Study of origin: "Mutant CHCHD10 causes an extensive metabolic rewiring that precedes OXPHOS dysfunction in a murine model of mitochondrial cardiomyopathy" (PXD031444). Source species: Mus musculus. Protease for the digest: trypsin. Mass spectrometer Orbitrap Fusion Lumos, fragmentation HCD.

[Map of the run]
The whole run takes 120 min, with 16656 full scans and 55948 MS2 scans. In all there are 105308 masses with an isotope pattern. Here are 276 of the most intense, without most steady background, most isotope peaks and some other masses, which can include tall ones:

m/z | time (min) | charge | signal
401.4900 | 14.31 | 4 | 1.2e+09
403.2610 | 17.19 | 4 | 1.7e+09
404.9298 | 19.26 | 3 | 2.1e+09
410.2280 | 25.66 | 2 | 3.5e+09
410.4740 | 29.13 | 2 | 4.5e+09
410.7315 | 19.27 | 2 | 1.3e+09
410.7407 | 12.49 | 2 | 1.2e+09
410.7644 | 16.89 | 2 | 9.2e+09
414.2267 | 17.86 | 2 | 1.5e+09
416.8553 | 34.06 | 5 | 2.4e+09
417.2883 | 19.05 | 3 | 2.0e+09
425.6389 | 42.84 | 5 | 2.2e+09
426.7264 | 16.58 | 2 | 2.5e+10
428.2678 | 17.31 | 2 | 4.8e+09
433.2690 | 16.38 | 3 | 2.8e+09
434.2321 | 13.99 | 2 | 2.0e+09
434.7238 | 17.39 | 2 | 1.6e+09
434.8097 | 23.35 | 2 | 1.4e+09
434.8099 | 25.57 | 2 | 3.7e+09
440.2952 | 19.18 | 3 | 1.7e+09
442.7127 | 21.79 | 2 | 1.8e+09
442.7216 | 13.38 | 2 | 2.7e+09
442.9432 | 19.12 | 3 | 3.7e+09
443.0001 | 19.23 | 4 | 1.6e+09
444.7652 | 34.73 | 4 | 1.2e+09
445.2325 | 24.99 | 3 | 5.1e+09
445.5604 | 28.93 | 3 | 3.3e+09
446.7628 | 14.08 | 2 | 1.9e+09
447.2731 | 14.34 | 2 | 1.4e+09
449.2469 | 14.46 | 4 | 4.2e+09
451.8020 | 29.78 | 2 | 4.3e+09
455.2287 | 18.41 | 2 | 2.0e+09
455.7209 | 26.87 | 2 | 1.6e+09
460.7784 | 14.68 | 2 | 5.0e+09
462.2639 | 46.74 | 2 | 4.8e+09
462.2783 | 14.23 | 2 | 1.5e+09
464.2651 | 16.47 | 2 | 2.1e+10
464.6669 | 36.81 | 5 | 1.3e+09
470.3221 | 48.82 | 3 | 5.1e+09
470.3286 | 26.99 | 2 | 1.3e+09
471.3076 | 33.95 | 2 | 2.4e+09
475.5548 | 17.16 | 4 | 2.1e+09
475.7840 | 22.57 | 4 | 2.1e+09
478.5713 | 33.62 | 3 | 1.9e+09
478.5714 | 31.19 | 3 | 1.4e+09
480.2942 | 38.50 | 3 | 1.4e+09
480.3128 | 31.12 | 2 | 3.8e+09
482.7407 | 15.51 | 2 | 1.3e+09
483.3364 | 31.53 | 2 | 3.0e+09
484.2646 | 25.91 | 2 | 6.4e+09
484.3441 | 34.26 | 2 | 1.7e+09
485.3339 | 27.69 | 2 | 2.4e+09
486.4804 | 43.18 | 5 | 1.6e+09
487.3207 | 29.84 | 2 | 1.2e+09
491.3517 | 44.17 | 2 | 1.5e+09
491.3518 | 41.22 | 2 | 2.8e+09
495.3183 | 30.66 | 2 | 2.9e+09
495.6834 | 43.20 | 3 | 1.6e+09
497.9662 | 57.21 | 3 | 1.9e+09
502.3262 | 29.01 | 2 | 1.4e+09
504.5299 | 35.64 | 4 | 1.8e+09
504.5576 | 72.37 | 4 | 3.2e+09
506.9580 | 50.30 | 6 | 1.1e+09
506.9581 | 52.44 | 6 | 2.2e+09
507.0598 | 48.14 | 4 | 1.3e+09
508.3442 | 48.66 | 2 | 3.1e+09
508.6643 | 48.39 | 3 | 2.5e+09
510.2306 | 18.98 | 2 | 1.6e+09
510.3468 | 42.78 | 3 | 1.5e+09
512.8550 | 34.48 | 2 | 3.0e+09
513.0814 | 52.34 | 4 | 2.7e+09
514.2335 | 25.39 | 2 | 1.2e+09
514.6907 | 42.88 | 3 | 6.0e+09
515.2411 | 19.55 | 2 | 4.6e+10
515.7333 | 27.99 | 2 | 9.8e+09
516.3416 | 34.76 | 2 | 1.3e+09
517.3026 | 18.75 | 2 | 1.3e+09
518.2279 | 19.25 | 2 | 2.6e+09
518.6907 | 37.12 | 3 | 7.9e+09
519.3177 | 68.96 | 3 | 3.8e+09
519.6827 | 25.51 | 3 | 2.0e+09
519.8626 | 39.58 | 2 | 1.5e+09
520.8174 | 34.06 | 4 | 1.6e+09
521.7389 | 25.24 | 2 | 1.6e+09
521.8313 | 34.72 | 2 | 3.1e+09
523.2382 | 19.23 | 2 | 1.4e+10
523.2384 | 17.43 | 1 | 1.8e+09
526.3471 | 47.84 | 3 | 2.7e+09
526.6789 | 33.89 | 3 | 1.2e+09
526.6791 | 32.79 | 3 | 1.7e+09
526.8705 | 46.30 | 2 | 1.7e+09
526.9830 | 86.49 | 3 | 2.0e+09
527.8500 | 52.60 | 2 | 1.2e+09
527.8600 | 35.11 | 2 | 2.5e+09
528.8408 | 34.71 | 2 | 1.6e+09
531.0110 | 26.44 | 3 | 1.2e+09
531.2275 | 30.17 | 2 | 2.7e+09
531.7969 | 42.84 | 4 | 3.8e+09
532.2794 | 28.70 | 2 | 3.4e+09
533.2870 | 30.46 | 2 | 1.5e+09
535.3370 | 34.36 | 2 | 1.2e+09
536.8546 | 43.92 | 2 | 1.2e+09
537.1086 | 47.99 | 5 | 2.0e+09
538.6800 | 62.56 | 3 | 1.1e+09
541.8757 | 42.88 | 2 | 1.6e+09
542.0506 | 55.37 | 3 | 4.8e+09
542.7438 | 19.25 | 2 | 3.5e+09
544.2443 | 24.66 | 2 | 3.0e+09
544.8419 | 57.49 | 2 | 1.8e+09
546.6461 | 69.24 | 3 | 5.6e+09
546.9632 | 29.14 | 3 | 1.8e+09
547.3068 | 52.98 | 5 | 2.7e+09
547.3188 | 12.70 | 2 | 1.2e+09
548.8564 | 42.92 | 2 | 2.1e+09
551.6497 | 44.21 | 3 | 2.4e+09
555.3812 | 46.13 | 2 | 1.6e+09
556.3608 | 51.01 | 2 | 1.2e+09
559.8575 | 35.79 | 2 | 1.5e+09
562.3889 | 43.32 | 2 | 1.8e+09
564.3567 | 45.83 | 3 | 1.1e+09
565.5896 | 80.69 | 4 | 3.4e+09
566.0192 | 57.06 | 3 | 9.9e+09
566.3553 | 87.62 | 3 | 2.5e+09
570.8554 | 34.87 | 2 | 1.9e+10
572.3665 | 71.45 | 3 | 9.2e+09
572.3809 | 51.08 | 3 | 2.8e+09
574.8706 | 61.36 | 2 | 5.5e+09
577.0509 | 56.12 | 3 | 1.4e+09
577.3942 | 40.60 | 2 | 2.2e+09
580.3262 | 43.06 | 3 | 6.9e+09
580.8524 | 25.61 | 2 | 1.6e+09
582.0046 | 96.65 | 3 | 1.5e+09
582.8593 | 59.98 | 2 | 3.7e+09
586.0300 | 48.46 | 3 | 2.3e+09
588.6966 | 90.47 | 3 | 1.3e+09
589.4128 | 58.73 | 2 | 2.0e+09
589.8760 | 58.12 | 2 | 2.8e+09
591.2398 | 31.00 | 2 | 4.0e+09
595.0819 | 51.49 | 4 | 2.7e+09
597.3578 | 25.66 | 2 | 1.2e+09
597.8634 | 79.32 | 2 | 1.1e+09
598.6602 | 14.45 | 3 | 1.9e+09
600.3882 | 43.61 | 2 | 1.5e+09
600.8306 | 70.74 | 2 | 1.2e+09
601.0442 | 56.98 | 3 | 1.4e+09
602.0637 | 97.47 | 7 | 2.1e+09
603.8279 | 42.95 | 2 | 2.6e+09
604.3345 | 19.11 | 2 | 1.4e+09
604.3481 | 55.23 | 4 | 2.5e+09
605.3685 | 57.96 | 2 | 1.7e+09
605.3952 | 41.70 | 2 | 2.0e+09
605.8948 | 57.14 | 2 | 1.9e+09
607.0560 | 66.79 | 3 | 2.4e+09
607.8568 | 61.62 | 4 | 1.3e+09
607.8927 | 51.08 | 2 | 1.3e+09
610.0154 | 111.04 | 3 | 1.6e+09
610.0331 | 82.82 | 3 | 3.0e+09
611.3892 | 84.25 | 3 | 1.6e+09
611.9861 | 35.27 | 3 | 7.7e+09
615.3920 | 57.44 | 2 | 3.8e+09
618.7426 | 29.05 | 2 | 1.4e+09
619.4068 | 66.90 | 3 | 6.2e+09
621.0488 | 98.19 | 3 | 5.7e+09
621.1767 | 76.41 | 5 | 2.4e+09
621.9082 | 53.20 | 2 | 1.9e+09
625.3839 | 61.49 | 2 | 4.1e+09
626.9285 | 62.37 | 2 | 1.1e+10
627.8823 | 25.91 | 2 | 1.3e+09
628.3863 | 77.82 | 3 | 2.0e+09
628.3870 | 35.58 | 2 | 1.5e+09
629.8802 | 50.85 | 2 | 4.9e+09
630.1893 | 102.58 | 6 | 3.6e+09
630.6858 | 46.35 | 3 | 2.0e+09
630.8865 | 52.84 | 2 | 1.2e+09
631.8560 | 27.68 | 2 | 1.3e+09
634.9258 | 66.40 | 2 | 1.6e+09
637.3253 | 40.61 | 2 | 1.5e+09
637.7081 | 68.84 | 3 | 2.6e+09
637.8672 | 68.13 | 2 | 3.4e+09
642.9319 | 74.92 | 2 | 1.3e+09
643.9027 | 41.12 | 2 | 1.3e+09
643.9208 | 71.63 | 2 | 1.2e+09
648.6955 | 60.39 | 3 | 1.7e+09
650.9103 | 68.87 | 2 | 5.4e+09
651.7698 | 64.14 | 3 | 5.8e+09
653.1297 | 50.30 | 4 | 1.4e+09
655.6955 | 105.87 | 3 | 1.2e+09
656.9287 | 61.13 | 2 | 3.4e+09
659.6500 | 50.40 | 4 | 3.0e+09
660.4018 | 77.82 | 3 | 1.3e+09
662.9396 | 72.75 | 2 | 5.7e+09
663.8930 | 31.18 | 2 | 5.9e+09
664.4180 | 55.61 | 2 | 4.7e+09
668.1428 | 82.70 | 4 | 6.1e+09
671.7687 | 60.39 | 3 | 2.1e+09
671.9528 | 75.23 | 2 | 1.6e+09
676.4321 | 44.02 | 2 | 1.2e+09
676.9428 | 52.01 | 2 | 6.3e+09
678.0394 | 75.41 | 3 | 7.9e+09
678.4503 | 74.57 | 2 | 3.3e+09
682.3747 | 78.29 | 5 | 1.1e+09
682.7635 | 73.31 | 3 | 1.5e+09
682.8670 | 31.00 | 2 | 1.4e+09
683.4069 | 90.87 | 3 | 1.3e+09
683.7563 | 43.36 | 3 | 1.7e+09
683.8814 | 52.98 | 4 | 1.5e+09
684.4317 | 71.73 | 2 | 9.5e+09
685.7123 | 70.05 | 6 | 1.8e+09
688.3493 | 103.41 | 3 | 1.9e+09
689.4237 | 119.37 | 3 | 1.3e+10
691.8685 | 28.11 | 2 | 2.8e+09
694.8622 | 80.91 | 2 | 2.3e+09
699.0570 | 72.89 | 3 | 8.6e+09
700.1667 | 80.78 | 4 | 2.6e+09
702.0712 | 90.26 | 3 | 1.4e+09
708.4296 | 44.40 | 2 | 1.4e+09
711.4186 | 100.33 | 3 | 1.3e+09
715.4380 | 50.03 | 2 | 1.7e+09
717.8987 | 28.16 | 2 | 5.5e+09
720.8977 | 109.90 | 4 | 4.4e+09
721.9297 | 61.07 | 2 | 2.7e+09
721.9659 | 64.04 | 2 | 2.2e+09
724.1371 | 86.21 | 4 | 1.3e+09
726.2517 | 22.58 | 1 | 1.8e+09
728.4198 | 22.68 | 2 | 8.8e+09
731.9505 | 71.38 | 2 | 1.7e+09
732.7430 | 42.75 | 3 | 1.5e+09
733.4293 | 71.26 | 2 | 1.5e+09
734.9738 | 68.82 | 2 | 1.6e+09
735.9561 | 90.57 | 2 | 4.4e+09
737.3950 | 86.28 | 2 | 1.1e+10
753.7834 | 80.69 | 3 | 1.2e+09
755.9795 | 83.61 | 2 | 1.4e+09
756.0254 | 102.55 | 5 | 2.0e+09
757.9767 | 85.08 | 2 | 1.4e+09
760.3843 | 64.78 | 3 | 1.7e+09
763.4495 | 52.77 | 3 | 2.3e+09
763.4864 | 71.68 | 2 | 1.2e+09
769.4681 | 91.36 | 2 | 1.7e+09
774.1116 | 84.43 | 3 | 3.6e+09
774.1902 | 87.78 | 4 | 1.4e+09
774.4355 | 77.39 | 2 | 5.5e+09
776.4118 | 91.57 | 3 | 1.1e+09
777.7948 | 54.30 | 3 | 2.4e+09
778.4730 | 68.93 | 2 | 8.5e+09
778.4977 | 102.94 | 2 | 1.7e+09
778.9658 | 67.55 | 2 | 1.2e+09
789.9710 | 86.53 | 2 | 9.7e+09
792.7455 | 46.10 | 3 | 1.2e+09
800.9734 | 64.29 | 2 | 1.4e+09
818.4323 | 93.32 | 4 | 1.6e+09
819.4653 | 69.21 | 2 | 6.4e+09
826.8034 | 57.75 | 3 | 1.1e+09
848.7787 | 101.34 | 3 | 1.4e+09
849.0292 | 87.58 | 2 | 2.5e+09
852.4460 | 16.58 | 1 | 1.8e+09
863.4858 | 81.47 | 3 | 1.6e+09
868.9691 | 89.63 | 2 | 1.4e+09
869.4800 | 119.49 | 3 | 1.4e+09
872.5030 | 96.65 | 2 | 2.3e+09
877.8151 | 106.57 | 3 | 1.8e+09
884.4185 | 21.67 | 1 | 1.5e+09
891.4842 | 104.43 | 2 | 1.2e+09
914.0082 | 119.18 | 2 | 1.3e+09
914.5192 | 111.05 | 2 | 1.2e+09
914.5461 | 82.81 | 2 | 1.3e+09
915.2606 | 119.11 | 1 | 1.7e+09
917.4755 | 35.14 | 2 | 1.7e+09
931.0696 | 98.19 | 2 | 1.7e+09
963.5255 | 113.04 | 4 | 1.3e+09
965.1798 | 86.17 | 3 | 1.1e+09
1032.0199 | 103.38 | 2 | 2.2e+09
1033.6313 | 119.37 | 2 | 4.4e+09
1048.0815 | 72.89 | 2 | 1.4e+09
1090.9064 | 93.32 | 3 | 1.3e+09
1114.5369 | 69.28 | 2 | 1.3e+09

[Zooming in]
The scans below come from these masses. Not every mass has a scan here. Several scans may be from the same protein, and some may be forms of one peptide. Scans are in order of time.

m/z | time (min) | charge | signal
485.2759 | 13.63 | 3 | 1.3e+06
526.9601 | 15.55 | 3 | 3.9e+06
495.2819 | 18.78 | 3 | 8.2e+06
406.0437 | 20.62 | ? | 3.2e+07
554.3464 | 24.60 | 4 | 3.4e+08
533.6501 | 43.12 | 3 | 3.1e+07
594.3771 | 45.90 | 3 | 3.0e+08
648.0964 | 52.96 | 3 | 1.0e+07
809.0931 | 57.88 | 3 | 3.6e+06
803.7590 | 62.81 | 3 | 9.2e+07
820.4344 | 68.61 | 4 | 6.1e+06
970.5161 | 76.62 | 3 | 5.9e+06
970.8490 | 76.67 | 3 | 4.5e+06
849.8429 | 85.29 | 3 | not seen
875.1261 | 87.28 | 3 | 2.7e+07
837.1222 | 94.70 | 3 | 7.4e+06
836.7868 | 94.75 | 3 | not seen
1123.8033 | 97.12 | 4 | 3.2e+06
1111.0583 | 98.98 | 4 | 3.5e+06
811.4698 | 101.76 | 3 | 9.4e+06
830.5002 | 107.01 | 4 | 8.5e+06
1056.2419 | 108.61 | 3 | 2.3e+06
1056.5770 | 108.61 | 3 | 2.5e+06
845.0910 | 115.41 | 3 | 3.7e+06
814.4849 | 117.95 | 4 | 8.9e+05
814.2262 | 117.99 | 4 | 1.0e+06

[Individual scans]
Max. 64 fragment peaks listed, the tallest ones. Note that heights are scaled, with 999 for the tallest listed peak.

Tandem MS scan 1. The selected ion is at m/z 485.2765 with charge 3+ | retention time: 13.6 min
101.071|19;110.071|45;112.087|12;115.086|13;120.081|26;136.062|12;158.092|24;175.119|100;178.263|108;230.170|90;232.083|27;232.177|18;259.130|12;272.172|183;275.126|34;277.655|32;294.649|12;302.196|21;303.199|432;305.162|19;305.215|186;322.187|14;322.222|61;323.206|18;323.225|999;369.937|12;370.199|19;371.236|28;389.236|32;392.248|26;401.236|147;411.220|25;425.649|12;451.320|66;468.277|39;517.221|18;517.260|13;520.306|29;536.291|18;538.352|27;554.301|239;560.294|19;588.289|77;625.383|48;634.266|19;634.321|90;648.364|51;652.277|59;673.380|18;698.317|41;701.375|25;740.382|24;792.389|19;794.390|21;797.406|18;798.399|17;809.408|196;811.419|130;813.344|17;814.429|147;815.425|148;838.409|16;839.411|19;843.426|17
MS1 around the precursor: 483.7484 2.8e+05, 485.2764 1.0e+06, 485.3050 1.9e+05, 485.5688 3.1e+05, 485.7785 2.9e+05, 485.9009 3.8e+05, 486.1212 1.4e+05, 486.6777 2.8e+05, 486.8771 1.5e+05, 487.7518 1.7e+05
Proposed sequence: HHLEALQSSK(tmtpro) [90%]
From: Amphiphysin (Amph, Q7TQF7)
Ions assigned: immonium Q 101.071; immonium H 110.071; b4 2+ 259.130; b2 275.126; b5 2+ 294.649; intact tag 305.215; b3-H2O 370.199; y1 451.320; y2 538.352; a5 560.294; b5 588.289; y3 625.383; a6 673.380; b6 701.375; b7-H2O 811.419

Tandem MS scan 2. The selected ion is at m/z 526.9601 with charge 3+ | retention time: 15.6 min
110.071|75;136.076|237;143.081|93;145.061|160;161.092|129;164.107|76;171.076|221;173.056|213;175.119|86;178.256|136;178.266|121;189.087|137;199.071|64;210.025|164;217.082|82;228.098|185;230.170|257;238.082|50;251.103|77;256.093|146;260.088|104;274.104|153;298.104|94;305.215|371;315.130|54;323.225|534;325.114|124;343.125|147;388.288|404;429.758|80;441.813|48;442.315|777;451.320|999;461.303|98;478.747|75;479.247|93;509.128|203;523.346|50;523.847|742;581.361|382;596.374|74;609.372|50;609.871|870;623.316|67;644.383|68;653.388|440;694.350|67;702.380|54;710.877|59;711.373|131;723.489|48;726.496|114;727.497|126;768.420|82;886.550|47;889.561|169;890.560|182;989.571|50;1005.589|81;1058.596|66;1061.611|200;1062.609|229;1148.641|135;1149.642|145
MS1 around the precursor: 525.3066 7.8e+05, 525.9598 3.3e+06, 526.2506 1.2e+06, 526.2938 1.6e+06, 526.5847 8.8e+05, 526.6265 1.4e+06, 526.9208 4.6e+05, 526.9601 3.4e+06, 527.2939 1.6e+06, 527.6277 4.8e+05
Proposed sequence: GDTSGDYK(tmtpro)K(tmtpro) [99%]
From: Annexin A5 (Anxa5, P48036)
Ions assigned: immonium Y 136.076; a2 145.061; int TS-CO 161.092; int TS-H2O 171.076; b2 173.056; int TS 189.087; int DT-H2O 199.071; int DT 217.082; b3-H2O 256.093; int SGD 260.088; b3 274.104; intact tag 305.215; b4-H2O 343.125; y2 2+ 442.315; y1 451.320; y3 2+ 523.847; y4 2+ 581.361; int YK(tmtpro) 596.374; y5 2+ 609.871; y6-H2O 2+ 644.383; y6 2+ 653.388; int GDYK(tmtpro) 768.420

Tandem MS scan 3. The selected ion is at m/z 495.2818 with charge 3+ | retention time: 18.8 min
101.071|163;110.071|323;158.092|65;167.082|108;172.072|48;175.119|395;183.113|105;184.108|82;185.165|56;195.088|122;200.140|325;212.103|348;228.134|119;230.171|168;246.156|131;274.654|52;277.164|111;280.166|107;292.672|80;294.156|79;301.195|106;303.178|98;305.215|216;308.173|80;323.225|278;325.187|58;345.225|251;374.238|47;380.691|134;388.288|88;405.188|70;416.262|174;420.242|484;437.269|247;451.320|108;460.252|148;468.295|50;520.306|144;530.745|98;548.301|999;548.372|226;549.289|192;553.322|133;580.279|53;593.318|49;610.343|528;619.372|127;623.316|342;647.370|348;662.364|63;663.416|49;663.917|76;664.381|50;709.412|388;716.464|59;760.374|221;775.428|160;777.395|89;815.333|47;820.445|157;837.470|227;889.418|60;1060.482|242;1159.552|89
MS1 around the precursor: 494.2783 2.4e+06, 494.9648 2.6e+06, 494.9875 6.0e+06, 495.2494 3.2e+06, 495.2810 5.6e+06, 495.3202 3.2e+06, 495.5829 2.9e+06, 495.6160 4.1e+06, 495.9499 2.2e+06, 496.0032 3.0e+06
Proposed sequence: (tmtpro)-DQVQVGHLQR [99%]
From: Xin actin-binding repeat-containing protein 1 (Xirp1, O70373)
Ions assigned: immonium Q 101.071; immonium H 110.071; y1-NH3 158.092; y1 175.119; int GH 195.088; int QV-CO 200.140; int QV 228.134; y4 2+ 277.164; int VGH 294.156; y2 303.178; intact tag 305.215; int GHL 308.173; y3 416.262; b1 420.242; a2 520.306; b2 548.301; y4 553.322; y5-NH3 593.318; y5 610.343; a3 619.372; b3 647.370; y6 709.412; b4 775.428; y7-NH3 820.445; y7 837.470

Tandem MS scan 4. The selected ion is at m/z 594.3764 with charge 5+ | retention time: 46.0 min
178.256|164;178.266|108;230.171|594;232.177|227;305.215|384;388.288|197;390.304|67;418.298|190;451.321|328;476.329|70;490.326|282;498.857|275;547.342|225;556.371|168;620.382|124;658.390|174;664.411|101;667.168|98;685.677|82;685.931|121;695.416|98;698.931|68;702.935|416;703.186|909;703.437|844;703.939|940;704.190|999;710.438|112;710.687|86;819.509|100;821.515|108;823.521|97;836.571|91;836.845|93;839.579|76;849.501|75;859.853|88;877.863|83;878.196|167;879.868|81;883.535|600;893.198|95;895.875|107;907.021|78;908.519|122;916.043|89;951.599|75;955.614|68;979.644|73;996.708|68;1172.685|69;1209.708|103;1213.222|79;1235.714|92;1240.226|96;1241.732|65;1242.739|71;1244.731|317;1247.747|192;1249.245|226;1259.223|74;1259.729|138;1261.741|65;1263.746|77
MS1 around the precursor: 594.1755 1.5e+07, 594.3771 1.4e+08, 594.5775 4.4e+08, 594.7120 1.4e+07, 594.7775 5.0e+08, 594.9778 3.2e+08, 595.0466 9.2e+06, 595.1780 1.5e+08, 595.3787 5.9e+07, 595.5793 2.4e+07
Proposed sequence: no reliable match

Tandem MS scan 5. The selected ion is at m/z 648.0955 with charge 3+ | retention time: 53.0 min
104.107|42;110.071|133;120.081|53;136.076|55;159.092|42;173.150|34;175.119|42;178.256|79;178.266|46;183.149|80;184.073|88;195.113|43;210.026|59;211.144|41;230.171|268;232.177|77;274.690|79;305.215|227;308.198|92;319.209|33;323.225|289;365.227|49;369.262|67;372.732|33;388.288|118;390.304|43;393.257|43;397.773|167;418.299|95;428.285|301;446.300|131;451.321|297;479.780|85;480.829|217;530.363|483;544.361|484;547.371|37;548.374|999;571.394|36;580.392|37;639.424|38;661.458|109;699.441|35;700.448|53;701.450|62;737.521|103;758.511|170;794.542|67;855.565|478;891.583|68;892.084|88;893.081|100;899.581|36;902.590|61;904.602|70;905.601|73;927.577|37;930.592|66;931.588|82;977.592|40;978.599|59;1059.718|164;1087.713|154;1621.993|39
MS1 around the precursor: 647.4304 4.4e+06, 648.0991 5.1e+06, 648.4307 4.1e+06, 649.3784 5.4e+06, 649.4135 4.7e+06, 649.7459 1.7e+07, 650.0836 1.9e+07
Proposed sequence: (tmtpro)-K(tmtpro)GPPVPPLPK(tmtpro) [99%]
From: Amphiphysin (Amph, Q7TQF7)
Ions assigned: int PL-CO 183.149; int PP 195.113; int PL 211.144; y2 2+ 274.690; intact tag 305.215; int PPL 308.198; b1 2+ 369.262; b2 2+ 397.773; y5 2+ 428.285; b3 2+ 446.300; y1 451.321; y2-H2O 530.363; b5 2+ 544.361; y2 548.374; y3 661.458; b1 737.521; y4 758.511; b2 794.542; y5 855.565; a5 1059.718; b5 1087.713

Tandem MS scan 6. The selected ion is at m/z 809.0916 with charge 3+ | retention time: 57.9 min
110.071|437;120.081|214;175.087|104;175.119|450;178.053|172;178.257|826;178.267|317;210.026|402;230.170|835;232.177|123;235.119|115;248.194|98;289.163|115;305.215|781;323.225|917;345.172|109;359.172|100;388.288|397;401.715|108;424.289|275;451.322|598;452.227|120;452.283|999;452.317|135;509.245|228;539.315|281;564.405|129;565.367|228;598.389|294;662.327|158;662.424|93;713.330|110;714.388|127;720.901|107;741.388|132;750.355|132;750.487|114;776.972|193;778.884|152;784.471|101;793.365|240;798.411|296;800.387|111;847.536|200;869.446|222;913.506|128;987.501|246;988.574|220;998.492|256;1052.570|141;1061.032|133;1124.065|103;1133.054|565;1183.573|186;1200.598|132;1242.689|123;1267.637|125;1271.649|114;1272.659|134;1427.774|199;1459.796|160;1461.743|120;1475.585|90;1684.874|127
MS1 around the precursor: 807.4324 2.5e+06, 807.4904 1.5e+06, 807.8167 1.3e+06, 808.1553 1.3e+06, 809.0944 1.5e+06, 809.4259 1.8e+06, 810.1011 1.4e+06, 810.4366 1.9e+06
Proposed sequence: (tmtpro)-FSW(ox)GAEGQK(tmtpro)PGFGYGGR [90%]
From: Isoform 4 of Myelin basic protein (Mbp, P04370-4) (or a close relative)
Ions assigned: immonium F 120.081; y1 175.119; y3 289.163; intact tag 305.215; int PGFG 359.172; a1 424.289; y4 452.227; b1 452.283; y5 509.245; b2 539.315; y7 713.330; y11 2+ 714.388; b3 741.388; y8-NH3 793.365; b4 798.411; b5 869.446; y16 2+ 987.501; b6 998.492; b8 1183.573; y9 1242.689; y11 1427.774; y14 1684.874

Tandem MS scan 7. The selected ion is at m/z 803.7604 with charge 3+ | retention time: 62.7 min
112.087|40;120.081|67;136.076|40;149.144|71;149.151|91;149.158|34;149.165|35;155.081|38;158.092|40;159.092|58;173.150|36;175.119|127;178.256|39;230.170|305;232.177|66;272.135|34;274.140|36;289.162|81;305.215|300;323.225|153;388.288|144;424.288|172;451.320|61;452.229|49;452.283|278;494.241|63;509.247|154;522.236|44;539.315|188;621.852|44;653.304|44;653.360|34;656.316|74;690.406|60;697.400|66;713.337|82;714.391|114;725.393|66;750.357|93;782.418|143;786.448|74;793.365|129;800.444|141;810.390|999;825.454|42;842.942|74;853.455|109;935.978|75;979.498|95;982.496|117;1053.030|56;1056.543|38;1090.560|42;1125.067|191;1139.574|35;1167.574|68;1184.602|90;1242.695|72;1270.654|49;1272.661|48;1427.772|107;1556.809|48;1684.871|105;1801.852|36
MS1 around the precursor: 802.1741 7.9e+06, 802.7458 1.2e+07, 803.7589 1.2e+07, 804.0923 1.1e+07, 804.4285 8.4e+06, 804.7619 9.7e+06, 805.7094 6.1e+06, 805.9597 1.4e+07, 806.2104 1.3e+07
Compared with scan 6, the neutral mass is about 15.99 Da lighter. The peaks in common include that scan's y3, y4, y5, y7, y9, y11, y11 2+ and y14. Moved by the same mass: scan 6's b3 to 725.393, b4 to 782.418, b5 to 853.455, b6 to 982.496, b8 to 1167.574.
Proposed sequence: (tmtpro)-FSWGAEGQK(tmtpro)PGFGYGGR [99%]
From: Isoform 4 of Myelin basic protein (Mbp, P04370-4) (or a close relative)
Ions assigned: immonium R-NH3 112.087; immonium F 120.081; immonium Y 136.076; int PG 155.081; y1-NH3 158.092; immonium W 159.092; y1 175.119; y3-NH3 272.135; y3 289.162; intact tag 305.215; a1 424.288; y4 452.229; b1 452.283; y5 509.247; int PGFGY 522.236; b2 539.315; y9 2+ 621.852; y6 656.316; a3 697.400; y7 713.337; y11 2+ 714.391; b3 725.393; b4 782.418; y8-NH3 793.365; b9 2+ 800.444; y8 810.390; a5 825.454; y14 2+ 842.942; b5 853.455; y15 2+ 935.978; y16 2+ 979.498; b6 982.496; a8 1139.574; b8 1167.574; y9 1242.695; y11 1427.772; y12 1556.809; y14 1684.871

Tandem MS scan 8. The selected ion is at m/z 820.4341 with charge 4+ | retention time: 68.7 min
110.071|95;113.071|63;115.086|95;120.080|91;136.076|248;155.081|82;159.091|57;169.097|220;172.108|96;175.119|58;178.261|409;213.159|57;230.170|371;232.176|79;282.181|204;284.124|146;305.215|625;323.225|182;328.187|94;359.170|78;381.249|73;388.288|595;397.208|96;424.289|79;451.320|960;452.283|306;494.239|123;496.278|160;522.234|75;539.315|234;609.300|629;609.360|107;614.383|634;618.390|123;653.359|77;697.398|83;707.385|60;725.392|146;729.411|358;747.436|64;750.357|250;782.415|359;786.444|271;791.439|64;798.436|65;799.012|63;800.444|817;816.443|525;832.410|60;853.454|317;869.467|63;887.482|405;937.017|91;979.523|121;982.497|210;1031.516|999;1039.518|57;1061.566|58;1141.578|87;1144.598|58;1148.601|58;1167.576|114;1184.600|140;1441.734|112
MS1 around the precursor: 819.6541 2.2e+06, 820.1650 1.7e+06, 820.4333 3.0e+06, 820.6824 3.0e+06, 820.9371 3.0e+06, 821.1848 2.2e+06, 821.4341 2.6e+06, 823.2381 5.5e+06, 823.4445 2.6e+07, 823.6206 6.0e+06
Proposed sequence: (tmtpro)-FSWGAEGQK(tmtpro)PGFGYGGRASDYK(tmtpro) isolated at M+1 [99%]
From: Isoform 4 of Myelin basic protein (Mbp, P04370-4) (or a close relative)
Ions assigned: immonium F 120.080; immonium Y 136.076; int PG 155.081; immonium W 159.091; intact tag 305.215; int PGFG 359.170; a1 424.289; y1 451.320; b1 452.283; int PGFGY 522.234; b2 539.315; y2 614.383; int GQK(tmtpro) 618.390; a3 697.398; b3-H2O 707.385; b3 725.392; y3 729.411; int EGQK(tmtpro) 747.436; b4 782.415; b9-H2O 2+ 791.439; y4-H2O 798.436; b9 2+ 800.444; y4 816.443; b5 853.454; y5-H2O 869.467; y5 887.482; b13 2+ 979.523; b6 982.497; b7 1039.518; b8 1167.576

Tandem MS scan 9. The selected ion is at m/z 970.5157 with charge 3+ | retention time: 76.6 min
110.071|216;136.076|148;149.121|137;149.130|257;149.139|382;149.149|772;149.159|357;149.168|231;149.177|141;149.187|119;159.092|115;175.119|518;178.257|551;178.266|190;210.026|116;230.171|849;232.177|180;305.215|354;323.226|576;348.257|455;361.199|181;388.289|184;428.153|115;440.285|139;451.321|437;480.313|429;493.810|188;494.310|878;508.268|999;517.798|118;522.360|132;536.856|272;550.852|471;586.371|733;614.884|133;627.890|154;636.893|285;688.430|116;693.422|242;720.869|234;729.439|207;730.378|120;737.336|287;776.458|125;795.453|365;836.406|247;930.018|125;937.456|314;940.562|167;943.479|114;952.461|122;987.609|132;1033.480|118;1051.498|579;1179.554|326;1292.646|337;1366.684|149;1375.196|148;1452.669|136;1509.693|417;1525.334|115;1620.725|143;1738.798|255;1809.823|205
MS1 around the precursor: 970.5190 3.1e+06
Proposed sequence: (tmtpro)-K(tmtpro)SYIATQGC(cam)LQNTVNDFWR [99%]
From: Tyrosine-protein phosphatase non-receptor type 11 (Ptpn11, P35235)
Ions assigned: immonium Y 136.076; immonium W 159.092; y1 175.119; intact tag 305.215; y2 361.199; b3 2+ 494.310; y3 508.268; b4 2+ 550.852; b5 2+ 586.371; b6-H2O 2+ 627.890; b6 2+ 636.893; b8 2+ 729.439; y5 737.336; y6 836.406; b11 2+ 930.018; y7 937.456; b3 987.609; y8-H2O 1033.480; y8 1051.498; y9 1179.554; y10 1292.646; y11 1452.669; y12 1509.693; y13-NH3 1620.725; y14 1738.798; y15 1809.823

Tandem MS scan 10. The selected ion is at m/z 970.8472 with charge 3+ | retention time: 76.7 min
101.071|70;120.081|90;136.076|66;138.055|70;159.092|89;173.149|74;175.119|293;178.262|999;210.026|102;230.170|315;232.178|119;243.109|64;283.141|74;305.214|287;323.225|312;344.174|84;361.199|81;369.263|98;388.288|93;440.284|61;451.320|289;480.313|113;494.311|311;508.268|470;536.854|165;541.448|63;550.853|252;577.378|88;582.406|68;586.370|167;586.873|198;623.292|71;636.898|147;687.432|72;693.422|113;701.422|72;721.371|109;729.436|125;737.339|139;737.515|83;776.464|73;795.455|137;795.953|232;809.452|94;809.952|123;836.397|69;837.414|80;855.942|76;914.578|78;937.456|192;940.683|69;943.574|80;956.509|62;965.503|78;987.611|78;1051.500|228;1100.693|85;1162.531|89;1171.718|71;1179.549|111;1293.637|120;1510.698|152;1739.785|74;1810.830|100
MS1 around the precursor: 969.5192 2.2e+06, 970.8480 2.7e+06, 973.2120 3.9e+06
Proposed sequence: (tmtpro)-K(tmtpro)SYIATQGC(cam)LQNTVNDFWR isolated at M+1 [50%] / (tmtpro)-K(tmtpro)SYIATQGC(cam)LQ(deam)NTVNDFWR [25%]
From: Tyrosine-protein phosphatase non-receptor type 11 (Ptpn11, P35235), if the peptide is right
Ions assigned for the leading candidate: immonium Q 101.071; immonium F 120.081; immonium Y 136.076; immonium W 159.092; y1 175.119; intact tag 305.214; y2-NH3 344.174; y2 361.199; b1 2+ 369.263; b3 2+ 494.311; y3 508.268; b4 2+ 550.853; b5 2+ 586.370; b5 2+ M+1 586.873; y4 623.292; b6 2+ 636.898; b8 2+ 729.436; y5 737.339; b1 737.515; b9 2+ 809.452; b9 2+ M+1 809.952; y6 836.397; y7 937.456; b3 987.611; y8 1051.500; b4 1100.693; y9-NH3 1162.531; y9 1179.549

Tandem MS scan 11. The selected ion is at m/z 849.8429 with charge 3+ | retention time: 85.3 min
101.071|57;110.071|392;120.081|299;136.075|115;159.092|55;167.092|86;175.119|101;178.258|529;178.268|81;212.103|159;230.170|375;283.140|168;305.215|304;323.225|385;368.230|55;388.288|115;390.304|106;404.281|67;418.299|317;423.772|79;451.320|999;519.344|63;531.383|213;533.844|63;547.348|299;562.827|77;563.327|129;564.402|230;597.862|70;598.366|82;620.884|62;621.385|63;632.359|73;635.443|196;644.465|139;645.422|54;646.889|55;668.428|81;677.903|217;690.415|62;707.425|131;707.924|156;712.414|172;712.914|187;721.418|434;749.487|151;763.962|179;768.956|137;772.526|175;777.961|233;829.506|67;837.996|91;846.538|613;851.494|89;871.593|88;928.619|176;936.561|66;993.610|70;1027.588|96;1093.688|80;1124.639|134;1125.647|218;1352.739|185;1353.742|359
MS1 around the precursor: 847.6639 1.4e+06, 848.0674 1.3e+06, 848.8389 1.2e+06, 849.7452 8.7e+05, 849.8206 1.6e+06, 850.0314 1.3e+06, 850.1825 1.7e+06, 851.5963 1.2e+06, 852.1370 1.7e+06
Proposed sequence: (tmtpro)-IK(tmtpro)QDFNSLFPNAIK(tmtpro) [99%]
From: Resistin (Retn, Q99P87)
Ions assigned: immonium Q 101.071; immonium F 120.081; int PN 212.103; int PNA 283.140; intact tag 305.215; a1 390.304; b1 418.299; y5 2+ 423.772; y1 451.320; b4 2+ 547.348; y2 564.402; b5 2+ 620.884; b5 2+ M+1 621.385; y3 635.443; b6 2+ 677.903; b7-H2O 2+ 712.414; b7-H2O 2+ M+1 712.914; b7 2+ 721.418; y4 749.487; b8-H2O 2+ 768.956; b8 2+ 777.961; y5-NH3 829.506; y5 846.538; b9 2+ 851.494; y6 993.610; b4 1093.688

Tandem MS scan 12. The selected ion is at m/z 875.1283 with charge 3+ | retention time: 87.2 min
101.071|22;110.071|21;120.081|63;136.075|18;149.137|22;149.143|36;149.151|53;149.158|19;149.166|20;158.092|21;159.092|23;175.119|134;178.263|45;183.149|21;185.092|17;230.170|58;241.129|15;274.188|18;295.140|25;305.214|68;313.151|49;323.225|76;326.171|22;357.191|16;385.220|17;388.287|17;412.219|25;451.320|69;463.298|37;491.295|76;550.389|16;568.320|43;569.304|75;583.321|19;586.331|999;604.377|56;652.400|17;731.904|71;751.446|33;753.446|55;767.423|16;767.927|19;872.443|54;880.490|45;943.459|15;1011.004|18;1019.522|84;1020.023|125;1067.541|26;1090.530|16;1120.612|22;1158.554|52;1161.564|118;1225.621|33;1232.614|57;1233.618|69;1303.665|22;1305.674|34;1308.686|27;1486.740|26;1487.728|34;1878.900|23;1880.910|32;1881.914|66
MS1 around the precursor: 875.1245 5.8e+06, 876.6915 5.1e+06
Proposed sequence: (tmtpro)-WLFETRPLDAFNQDPSQVR [99%]
From: Xin actin-binding repeat-containing protein 1 (Xirp1, O70373)
Ions assigned: immonium Q 101.071; immonium F 120.081; y1-NH3 158.092; immonium W 159.092; y1 175.119; int PS 185.092; y2 274.188; int PSQ-H2O 295.140; intact tag 305.214; int PSQ 313.151; int PLD 326.171; y3-NH3 385.220; int PSQV 412.219; a1 463.298; b1 491.295; y5-H2O 568.320; y5-NH3 569.304; y5 586.331; b2 604.377; b9 2+ 731.904; b3 751.446; b10 2+ 767.423; b10 2+ M+1 767.927; y15 2+ 872.443; b4 880.490; y8 943.459; b14-NH3 2+ 1011.004; b14 2+ 1019.522; b14 2+ M+1 1020.023; y9 1090.530; b6-NH3 1120.612; y10 1161.564; y13 1486.740

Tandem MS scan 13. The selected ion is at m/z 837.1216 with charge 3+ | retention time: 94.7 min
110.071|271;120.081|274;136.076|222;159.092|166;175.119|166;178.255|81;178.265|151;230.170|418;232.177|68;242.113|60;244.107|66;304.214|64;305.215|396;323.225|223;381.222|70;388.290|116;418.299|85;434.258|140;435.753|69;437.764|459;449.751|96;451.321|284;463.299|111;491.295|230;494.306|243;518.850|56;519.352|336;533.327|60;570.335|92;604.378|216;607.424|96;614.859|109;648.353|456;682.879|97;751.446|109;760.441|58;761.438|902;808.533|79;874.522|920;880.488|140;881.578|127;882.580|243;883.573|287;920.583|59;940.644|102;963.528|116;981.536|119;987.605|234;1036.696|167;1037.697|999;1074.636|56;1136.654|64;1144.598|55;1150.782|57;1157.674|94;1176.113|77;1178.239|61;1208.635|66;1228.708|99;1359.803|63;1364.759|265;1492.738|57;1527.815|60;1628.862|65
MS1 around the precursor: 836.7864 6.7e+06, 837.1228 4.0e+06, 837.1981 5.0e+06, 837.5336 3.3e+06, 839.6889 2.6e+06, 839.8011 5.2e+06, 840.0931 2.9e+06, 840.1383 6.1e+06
Proposed sequence: (tmtpro)-WLFETYPMSELAEK(tmtpro)R isolated at M+1 [99%]
From: Xin actin-binding repeat-containing protein 1 (Xirp1, O70373)
Ions assigned: immonium F 120.081; immonium Y 136.076; immonium W 159.092; y1 175.119; y2 2+ 304.214; intact tag 305.215; a1 463.299; b1 491.295; b2 604.378; y2 607.424; y9 2+ 682.879; b3 751.446; b4 880.488; y5 920.583; b5-H2O 963.528; b5 981.536; y7 1136.654; b6 1144.598; y9 1364.759; y10 1527.815; y11 1628.862

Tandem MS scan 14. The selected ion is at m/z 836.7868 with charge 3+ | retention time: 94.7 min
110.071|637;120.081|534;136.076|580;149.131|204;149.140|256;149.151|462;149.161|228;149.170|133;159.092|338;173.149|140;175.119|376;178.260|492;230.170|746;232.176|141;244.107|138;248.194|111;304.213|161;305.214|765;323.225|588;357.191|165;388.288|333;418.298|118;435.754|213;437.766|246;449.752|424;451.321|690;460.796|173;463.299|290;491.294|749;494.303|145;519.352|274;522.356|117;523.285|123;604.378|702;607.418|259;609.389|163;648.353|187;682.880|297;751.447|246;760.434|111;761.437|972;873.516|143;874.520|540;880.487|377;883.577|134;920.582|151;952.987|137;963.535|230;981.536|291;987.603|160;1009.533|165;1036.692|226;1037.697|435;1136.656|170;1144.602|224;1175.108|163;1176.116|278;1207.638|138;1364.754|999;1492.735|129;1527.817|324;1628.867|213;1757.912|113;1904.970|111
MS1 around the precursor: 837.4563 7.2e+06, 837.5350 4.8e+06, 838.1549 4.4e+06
Proposed sequence: (tmtpro)-WLFETYPMSELAEK(tmtpro)R [99%]
From: Xin actin-binding repeat-containing protein 1 (Xirp1, O70373)
Ions assigned: immonium F 120.081; immonium Y 136.076; immonium W 159.092; y1 175.119; y2 2+ 304.213; intact tag 305.214; y5 2+ 460.796; a1 463.299; b1 491.294; b2 604.378; y2 607.418; y9 2+ 682.880; b3 751.447; b4 880.487; y5 920.582; y13 2+ 952.987; b5-H2O 963.535; b5 981.536; y14 2+ 1009.533; y7 1136.656; b6 1144.602; y9 1364.754; y10 1527.817; y11 1628.867; y12 1757.912; y13 1904.970
Probably mixed in: (tmtpro)-EVDILISTALIPGK(tmtpro)K(tmtpro), charge 3, m/z 837.20; its peaks: y1 451.321; b3 648.353; b4 761.437; b5 874.520; b6 987.603; y4 1037.697

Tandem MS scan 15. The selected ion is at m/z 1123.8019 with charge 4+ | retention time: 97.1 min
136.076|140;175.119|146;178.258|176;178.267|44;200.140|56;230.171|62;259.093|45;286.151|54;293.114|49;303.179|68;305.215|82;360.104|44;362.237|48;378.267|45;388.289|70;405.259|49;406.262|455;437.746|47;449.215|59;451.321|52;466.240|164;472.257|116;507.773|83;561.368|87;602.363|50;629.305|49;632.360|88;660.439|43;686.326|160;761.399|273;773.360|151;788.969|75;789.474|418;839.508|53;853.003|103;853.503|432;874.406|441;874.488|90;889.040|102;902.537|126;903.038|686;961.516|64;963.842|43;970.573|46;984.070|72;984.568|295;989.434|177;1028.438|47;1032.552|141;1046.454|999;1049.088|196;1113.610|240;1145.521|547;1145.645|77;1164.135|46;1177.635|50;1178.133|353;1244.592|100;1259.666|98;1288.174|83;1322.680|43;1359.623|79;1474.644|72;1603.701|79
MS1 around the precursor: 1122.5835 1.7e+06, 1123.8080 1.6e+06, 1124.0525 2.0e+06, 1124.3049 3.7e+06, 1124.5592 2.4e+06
Proposed sequence: (tmtpro)-TPEELSAIK(tmtpro)QVYEEEYGSNLEDDVVGDTSGYYQR [99%]
From: Annexin A5 (Anxa5, P48036)
Ions assigned: immonium Y 136.076; y1 175.119; int EE 259.093; y2-NH3 286.151; int YE 293.114; y2 303.179; intact tag 305.215; int EDD 360.104; a1 378.267; b1 406.262; y3-NH3 449.215; y3 466.240; int K(tmtpro)Q 561.368; y4 629.305; b3 632.360; int K(tmtpro)QV 660.439; y5 686.326; b4 761.399; y6 773.360; b9 2+ 789.474; b10 2+ 853.503; y7 874.406; b5 874.488; b11 2+ 903.038; b6 961.516; b12 2+ 984.568; y8 989.434; y9-H2O 1028.438; b7 1032.552; y9 1046.454; b13 2+ 1049.088; b14 2+ 1113.610; y10 1145.521; b8 1145.645; b15 2+ 1178.133; y11 1244.592; b16 2+ 1259.666; b17 2+ 1288.174; b18-H2O 2+ 1322.680; y12 1359.623; y13 1474.644; y14 1603.701

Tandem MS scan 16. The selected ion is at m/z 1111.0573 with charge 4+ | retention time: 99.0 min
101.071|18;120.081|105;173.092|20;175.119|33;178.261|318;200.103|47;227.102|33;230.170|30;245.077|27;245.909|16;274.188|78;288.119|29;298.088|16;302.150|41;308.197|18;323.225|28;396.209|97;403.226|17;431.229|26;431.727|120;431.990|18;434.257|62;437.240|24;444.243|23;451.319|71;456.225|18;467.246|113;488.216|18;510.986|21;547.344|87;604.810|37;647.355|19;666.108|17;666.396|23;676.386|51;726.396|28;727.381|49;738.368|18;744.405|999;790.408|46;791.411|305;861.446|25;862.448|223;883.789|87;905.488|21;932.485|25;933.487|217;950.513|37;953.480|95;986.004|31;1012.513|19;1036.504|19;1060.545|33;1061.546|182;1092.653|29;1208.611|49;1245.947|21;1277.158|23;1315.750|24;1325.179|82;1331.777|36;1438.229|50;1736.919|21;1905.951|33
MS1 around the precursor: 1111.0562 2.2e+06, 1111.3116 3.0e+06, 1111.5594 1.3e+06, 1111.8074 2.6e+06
Proposed sequence: no peptide assigned

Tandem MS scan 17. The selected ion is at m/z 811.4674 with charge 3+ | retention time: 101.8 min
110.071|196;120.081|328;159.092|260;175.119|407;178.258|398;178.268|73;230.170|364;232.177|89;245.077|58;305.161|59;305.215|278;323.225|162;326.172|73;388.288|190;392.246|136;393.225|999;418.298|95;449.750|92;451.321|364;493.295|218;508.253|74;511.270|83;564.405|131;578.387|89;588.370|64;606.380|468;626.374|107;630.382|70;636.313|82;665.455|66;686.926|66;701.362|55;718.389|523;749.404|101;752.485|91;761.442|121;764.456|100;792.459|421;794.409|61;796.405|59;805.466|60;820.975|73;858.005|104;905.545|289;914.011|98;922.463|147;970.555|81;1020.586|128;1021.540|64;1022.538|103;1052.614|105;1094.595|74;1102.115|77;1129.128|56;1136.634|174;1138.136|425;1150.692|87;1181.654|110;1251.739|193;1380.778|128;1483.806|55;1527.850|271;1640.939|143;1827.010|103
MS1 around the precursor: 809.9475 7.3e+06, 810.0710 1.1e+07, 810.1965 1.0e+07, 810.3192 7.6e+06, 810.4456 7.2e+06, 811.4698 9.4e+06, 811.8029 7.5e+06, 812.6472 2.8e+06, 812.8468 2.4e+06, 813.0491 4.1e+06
Proposed sequence: (tmtpro)-STLWLFETK(tmtpro)PLDAFR [99%]
From: Xin actin-binding repeat-containing protein 1 (Xirp1, O70373)
Ions assigned: immonium F 120.081; immonium W 159.092; y1 175.119; y2-NH3 305.161; intact tag 305.215; int PLD 326.172; b1 392.246; y3 393.225; b2 493.295; y4 508.253; a3 578.387; b3-H2O 588.370; b3 606.380; y8 2+ 626.374; y6-NH3 701.362; y6 718.389; b4 792.459; p-H2O 3+ 805.466; y11 2+ 820.975; b9 2+ 858.005; b5 905.545; y12 2+ 914.011; y13 2+ 970.555; b12 2+ 1020.586; b6 1052.614; y7 1150.692; b7 1181.654; y8 1251.739; y9 1380.778; y10 1527.850; y11 1640.939; y12 1827.010

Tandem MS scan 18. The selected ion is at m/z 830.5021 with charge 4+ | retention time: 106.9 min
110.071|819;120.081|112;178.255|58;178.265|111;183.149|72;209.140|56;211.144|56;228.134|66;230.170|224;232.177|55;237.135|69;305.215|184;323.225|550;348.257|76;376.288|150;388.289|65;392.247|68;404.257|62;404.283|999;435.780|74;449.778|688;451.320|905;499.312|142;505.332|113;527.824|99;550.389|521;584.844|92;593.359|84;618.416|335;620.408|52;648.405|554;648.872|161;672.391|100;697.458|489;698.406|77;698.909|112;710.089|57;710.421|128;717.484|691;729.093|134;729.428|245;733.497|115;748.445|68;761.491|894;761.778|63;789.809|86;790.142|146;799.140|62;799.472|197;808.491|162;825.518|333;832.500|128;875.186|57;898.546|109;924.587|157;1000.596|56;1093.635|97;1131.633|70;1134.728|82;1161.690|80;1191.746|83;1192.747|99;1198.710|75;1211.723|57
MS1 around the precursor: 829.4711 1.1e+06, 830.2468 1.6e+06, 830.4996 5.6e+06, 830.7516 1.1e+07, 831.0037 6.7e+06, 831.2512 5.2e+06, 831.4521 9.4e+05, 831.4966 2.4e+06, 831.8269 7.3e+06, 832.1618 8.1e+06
Proposed sequence: unknown

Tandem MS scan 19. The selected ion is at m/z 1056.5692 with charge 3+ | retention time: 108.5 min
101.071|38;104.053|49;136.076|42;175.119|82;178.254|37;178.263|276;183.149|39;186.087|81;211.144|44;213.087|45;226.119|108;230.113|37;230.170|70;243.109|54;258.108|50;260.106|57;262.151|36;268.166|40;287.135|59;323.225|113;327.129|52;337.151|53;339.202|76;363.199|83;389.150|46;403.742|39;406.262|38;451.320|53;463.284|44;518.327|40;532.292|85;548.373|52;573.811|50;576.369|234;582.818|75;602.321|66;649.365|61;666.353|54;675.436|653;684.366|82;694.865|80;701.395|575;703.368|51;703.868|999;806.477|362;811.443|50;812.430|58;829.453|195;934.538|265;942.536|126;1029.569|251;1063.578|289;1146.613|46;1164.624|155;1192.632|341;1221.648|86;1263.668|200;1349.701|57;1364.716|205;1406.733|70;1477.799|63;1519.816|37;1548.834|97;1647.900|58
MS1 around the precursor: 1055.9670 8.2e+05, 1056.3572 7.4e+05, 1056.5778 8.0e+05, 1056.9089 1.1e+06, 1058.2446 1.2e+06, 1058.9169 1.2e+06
Proposed sequence: (tmtpro)-TGLVMQETGQGLVALTAYSLQPQLTSR isolated at M+1 [90%]
From: Xin actin-binding repeat-containing protein 1 (Xirp1, O70373)
Ions assigned: immonium Q 101.071; immonium M 104.053; immonium Y 136.076; y1 175.119; int GQ 186.087; int QP 226.119; int QE-CO 230.113; int GQG 243.109; int QE 258.108; int MQ 260.106; y2 262.151; int TGQ 287.135; int LQP 339.202; y3 363.199; int MQE 389.150; b1 406.262; b2 463.284; a3 548.373; b3 576.369; b4 675.436; y6-NH3 684.366; y6 701.395; b5 806.477; y7-H2O 811.443; y7-NH3 812.430; y7 829.453; b6 934.538; y8 942.536; y9 1029.569; b7 1063.578; b8-H2O 1146.613; b8 1164.624; y10 1192.632; b9 1221.648; y11 1263.668; b10 1349.701; y12 1364.716; b11 1406.733; y13 1477.799; b12 1519.816; y14 1548.834; y15 1647.900

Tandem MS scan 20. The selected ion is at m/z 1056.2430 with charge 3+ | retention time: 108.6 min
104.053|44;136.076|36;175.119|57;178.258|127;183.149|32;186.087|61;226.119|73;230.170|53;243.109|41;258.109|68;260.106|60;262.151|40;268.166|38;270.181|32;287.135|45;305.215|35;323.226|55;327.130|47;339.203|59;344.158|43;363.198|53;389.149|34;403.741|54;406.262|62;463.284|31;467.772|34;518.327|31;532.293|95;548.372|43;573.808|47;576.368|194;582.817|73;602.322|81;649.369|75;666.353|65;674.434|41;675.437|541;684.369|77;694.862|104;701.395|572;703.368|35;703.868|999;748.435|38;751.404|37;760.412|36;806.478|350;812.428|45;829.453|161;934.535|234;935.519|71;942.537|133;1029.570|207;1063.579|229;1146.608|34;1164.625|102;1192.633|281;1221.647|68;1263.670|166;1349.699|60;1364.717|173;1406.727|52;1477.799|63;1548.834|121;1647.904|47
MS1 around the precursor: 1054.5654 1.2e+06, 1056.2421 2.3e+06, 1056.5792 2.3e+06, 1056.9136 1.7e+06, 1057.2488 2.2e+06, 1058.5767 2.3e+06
Proposed sequence: (tmtpro)-TGLVMQETGQGLVALTAYSLQPQLTSR [99%]
From: Xin actin-binding repeat-containing protein 1 (Xirp1, O70373)
Ions assigned: immonium M 104.053; immonium Y 136.076; y1 175.119; int GQ 186.087; int QP 226.119; int GQG 243.109; int QE 258.109; int MQ 260.106; y2 262.151; int GLV 270.181; int TGQ 287.135; intact tag 305.215; int LQP 339.203; int TGQG 344.158; y3 363.198; int MQE 389.149; b1 406.262; b2 463.284; a3 548.372; b3 576.368; b4 675.437; y6-NH3 684.369; y6 701.395; b5 806.478; y7-NH3 812.428; y7 829.453; b6 934.535; y8 942.537; y9 1029.570; b7 1063.579; b8-H2O 1146.608; b8 1164.625; y10 1192.633; b9 1221.647; y11 1263.670; b10 1349.699; y12 1364.717; b11 1406.727; y13 1477.799; y14 1548.834; y15 1647.904

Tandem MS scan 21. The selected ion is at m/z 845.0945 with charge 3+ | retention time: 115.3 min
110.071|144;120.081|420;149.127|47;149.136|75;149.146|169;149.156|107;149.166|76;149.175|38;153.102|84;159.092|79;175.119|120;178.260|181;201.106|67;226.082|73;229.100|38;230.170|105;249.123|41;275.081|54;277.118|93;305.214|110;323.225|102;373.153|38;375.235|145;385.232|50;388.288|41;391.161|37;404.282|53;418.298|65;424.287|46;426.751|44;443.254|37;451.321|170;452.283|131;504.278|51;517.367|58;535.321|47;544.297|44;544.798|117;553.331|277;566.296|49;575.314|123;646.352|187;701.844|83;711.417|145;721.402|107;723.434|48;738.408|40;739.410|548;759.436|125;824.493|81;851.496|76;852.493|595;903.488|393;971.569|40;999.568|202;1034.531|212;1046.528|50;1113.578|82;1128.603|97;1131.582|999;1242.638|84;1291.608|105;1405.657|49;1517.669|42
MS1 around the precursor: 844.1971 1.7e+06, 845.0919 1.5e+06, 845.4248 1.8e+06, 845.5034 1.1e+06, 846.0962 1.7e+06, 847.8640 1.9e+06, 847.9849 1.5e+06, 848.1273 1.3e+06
Proposed sequence: (tmtpro)-FTWLFENC(cam)PMGSLAAESIR [99%]
From: Xin actin-binding repeat-containing protein 1 (Xirp1, O70373)
Ions assigned: immonium F 120.081; immonium W 159.092; y1 175.119; int PM-CO 201.106; int PM 229.100; int FE-CO 249.123; int NC(cam) 275.081; int FE 277.118; intact tag 305.214; int PMGS 373.153; y3 375.235; int FEN 391.161; a1 424.287; b1 452.283; y4 504.278; b2-H2O 535.321; b2 553.331; y11 2+ 566.296; y5 575.314; y6 646.352; a3 711.417; b3-H2O 721.402; b3 739.410; y7 759.436; a4 824.493; b4 852.493; y9 903.488; a5 971.569; b5 999.568; y10 1034.531; y11-H2O 1113.578; b6 1128.603; y11 1131.582; b7 1242.638; y12 1291.608; y13 1405.657; y14-NH3 1517.669

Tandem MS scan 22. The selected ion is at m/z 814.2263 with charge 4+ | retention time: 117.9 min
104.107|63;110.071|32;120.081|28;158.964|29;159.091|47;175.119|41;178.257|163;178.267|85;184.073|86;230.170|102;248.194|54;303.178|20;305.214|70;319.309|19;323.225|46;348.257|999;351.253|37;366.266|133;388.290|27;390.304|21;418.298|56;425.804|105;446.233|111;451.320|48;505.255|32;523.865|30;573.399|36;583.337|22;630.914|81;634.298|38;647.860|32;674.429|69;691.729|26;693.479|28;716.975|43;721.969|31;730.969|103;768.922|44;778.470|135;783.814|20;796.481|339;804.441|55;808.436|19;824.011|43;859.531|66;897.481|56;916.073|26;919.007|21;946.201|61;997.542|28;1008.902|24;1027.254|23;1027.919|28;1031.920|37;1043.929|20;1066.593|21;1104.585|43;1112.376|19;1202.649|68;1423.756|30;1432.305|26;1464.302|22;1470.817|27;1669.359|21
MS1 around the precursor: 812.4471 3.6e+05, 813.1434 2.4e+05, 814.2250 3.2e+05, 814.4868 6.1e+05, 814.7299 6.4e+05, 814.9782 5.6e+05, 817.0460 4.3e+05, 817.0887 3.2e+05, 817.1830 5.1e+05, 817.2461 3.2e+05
Proposed sequence: (tmtpro)-IK(tmtpro)PVVDSLWALEEVK(tmtpro)EAMQR [99%]
From: Synaptic vesicle membrane protein VAT-1 homolog-like (Vat1l, Q80TB8)
Ions assigned: immonium W 159.091; y1 175.119; y2 303.178; intact tag 305.214; a1 390.304; b1 418.298; b2 2+ 425.804; y4 505.255; b4 2+ 523.865; b5 2+ 573.399; y7 2+ 583.337; b6 2+ 630.914; y5 634.298; y8 2+ 647.860; b7 2+ 674.429; b8-H2O 2+ 721.969; b8 2+ 730.969; y10 2+ 768.922; y11 2+ 804.441; b9 2+ 824.011; b10 2+ 859.531; y12 2+ 897.481; b11 2+ 916.073; y19 3+ 946.201; y14 2+ 997.542; b19 3+ 1027.254; y6 1066.593; y16 2+ 1104.585; y18 2+ 1202.649; y9 1423.756

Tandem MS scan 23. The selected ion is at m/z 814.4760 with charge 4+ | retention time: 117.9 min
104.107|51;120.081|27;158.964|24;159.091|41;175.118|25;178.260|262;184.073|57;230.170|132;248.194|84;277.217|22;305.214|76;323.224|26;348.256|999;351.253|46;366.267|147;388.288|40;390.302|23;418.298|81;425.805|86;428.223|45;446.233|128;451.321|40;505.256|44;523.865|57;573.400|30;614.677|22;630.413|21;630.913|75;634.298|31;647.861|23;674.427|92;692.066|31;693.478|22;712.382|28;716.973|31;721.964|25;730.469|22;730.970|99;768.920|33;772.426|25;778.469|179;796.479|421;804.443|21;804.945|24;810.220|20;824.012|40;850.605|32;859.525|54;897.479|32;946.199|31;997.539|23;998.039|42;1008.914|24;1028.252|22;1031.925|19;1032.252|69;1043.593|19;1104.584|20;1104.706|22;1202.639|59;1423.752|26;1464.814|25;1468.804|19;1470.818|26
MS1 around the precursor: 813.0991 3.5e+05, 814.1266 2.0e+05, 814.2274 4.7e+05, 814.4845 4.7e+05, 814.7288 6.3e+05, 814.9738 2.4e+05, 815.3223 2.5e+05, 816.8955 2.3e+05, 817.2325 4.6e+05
Proposed sequence: (tmtpro)-IK(tmtpro)PVVDSLWALEEVK(tmtpro)EAMQR isolated at M+1 [99%]
From: Synaptic vesicle membrane protein VAT-1 homolog-like (Vat1l, Q80TB8)
Ions assigned: immonium W 159.091; y1 175.118; intact tag 305.214; a1 390.302; b1 418.298; b2 2+ 425.805; y4 505.256; b4 2+ 523.865; b5 2+ 573.400; b6 2+ 630.913; y5 634.298; y8 2+ 647.861; b7 2+ 674.427; y9 2+ 712.382; b8-H2O 2+ 721.964; b8 2+ 730.970; y10 2+ 768.920; y11 2+ 804.443; y11 2+ M+1 804.945; b9 2+ 824.012; b2 850.605; b10 2+ 859.525; y12 2+ 897.479; y19 3+ 946.199; y14 2+ 997.539; y14 2+ M+1 998.039; y16 2+ 1104.584; y18 2+ 1202.639; y9 1423.752

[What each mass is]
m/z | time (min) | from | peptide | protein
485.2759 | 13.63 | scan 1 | HHLEALQSSK(tmtpro) | Amph
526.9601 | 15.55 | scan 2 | GDTSGDYK(tmtpro)K(tmtpro) | Anxa5
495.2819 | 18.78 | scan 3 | (tmtpro)-DQVQVGHLQR | Xirp1
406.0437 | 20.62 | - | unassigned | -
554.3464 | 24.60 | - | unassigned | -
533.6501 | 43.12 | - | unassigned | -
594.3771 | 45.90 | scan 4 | unassigned | -
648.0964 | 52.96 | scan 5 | (tmtpro)-K(tmtpro)GPPVPPLPK(tmtpro) | Amph
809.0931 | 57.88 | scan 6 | (tmtpro)-FSW(ox)GAEGQK(tmtpro)PGFGYGGR | Mbp (or a close relative)
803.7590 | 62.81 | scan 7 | (tmtpro)-FSWGAEGQK(tmtpro)PGFGYGGR | Mbp (or a close relative)
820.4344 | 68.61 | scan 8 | (tmtpro)-FSWGAEGQK(tmtpro)PGFGYGGRASDYK(tmtpro) isolated at M+1 | Mbp (or a close relative)
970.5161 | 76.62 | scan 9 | (tmtpro)-K(tmtpro)SYIATQGC(cam)LQNTVNDFWR | Ptpn11
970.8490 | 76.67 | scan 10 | (tmtpro)-K(tmtpro)SYIATQGC(cam)LQNTVNDFWR isolated at M+1 (uncertain) | Ptpn11, if the peptide is right
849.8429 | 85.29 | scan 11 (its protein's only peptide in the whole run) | (tmtpro)-IK(tmtpro)QDFNSLFPNAIK(tmtpro) | Retn (rests on one peptide)
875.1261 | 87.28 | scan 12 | (tmtpro)-WLFETRPLDAFNQDPSQVR | Xirp1
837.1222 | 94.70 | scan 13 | (tmtpro)-WLFETYPMSELAEK(tmtpro)R isolated at M+1 | Xirp1
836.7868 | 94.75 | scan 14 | (tmtpro)-WLFETYPMSELAEK(tmtpro)R | Xirp1
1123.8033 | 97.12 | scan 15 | (tmtpro)-TPEELSAIK(tmtpro)QVYEEEYGSNLEDDVVGDTSGYYQR | Anxa5
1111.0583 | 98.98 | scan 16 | unassigned | -
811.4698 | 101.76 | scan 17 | (tmtpro)-STLWLFETK(tmtpro)PLDAFR | Xirp1
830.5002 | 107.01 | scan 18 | unassigned | -
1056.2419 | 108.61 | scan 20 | (tmtpro)-TGLVMQETGQGLVALTAYSLQPQLTSR | Xirp1
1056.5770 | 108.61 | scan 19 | (tmtpro)-TGLVMQETGQGLVALTAYSLQPQLTSR isolated at M+1 | Xirp1
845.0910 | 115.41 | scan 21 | (tmtpro)-FTWLFENC(cam)PMGSLAAESIR | Xirp1
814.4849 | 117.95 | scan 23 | (tmtpro)-IK(tmtpro)PVVDSLWALEEVK(tmtpro)EAMQR isolated at M+1 | Vat1l
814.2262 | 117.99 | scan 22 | (tmtpro)-IK(tmtpro)PVVDSLWALEEVK(tmtpro)EAMQR | Vat1l

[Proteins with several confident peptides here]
- Scans 1 and 5: 2 peptides of Amphiphysin (Amph, Q7TQF7). These scans cover residues 150-159 and 299-308 of its 686 residues.
- Scans 2 and 15: 2 peptides of Annexin A5 (Anxa5, P48036). These scans cover residues 116-149 and 300-308 of its 319 residues.
- Scans 3, 12, 13, 14, 17, 19, 20 and 21: 6 peptides of Xin actin-binding repeat-containing protein 1 (Xirp1, O70373). These scans cover residues 271-289, 380-404, 600-614, 732-750 and 897-923 of its 1129 residues.
- Scans 6, 7 and 8: 2 peptides of Isoform 4 of Myelin basic protein (Mbp, P04370-4). These scans cover residues 138-159 of its 195 residues. Each could also come from a close relative.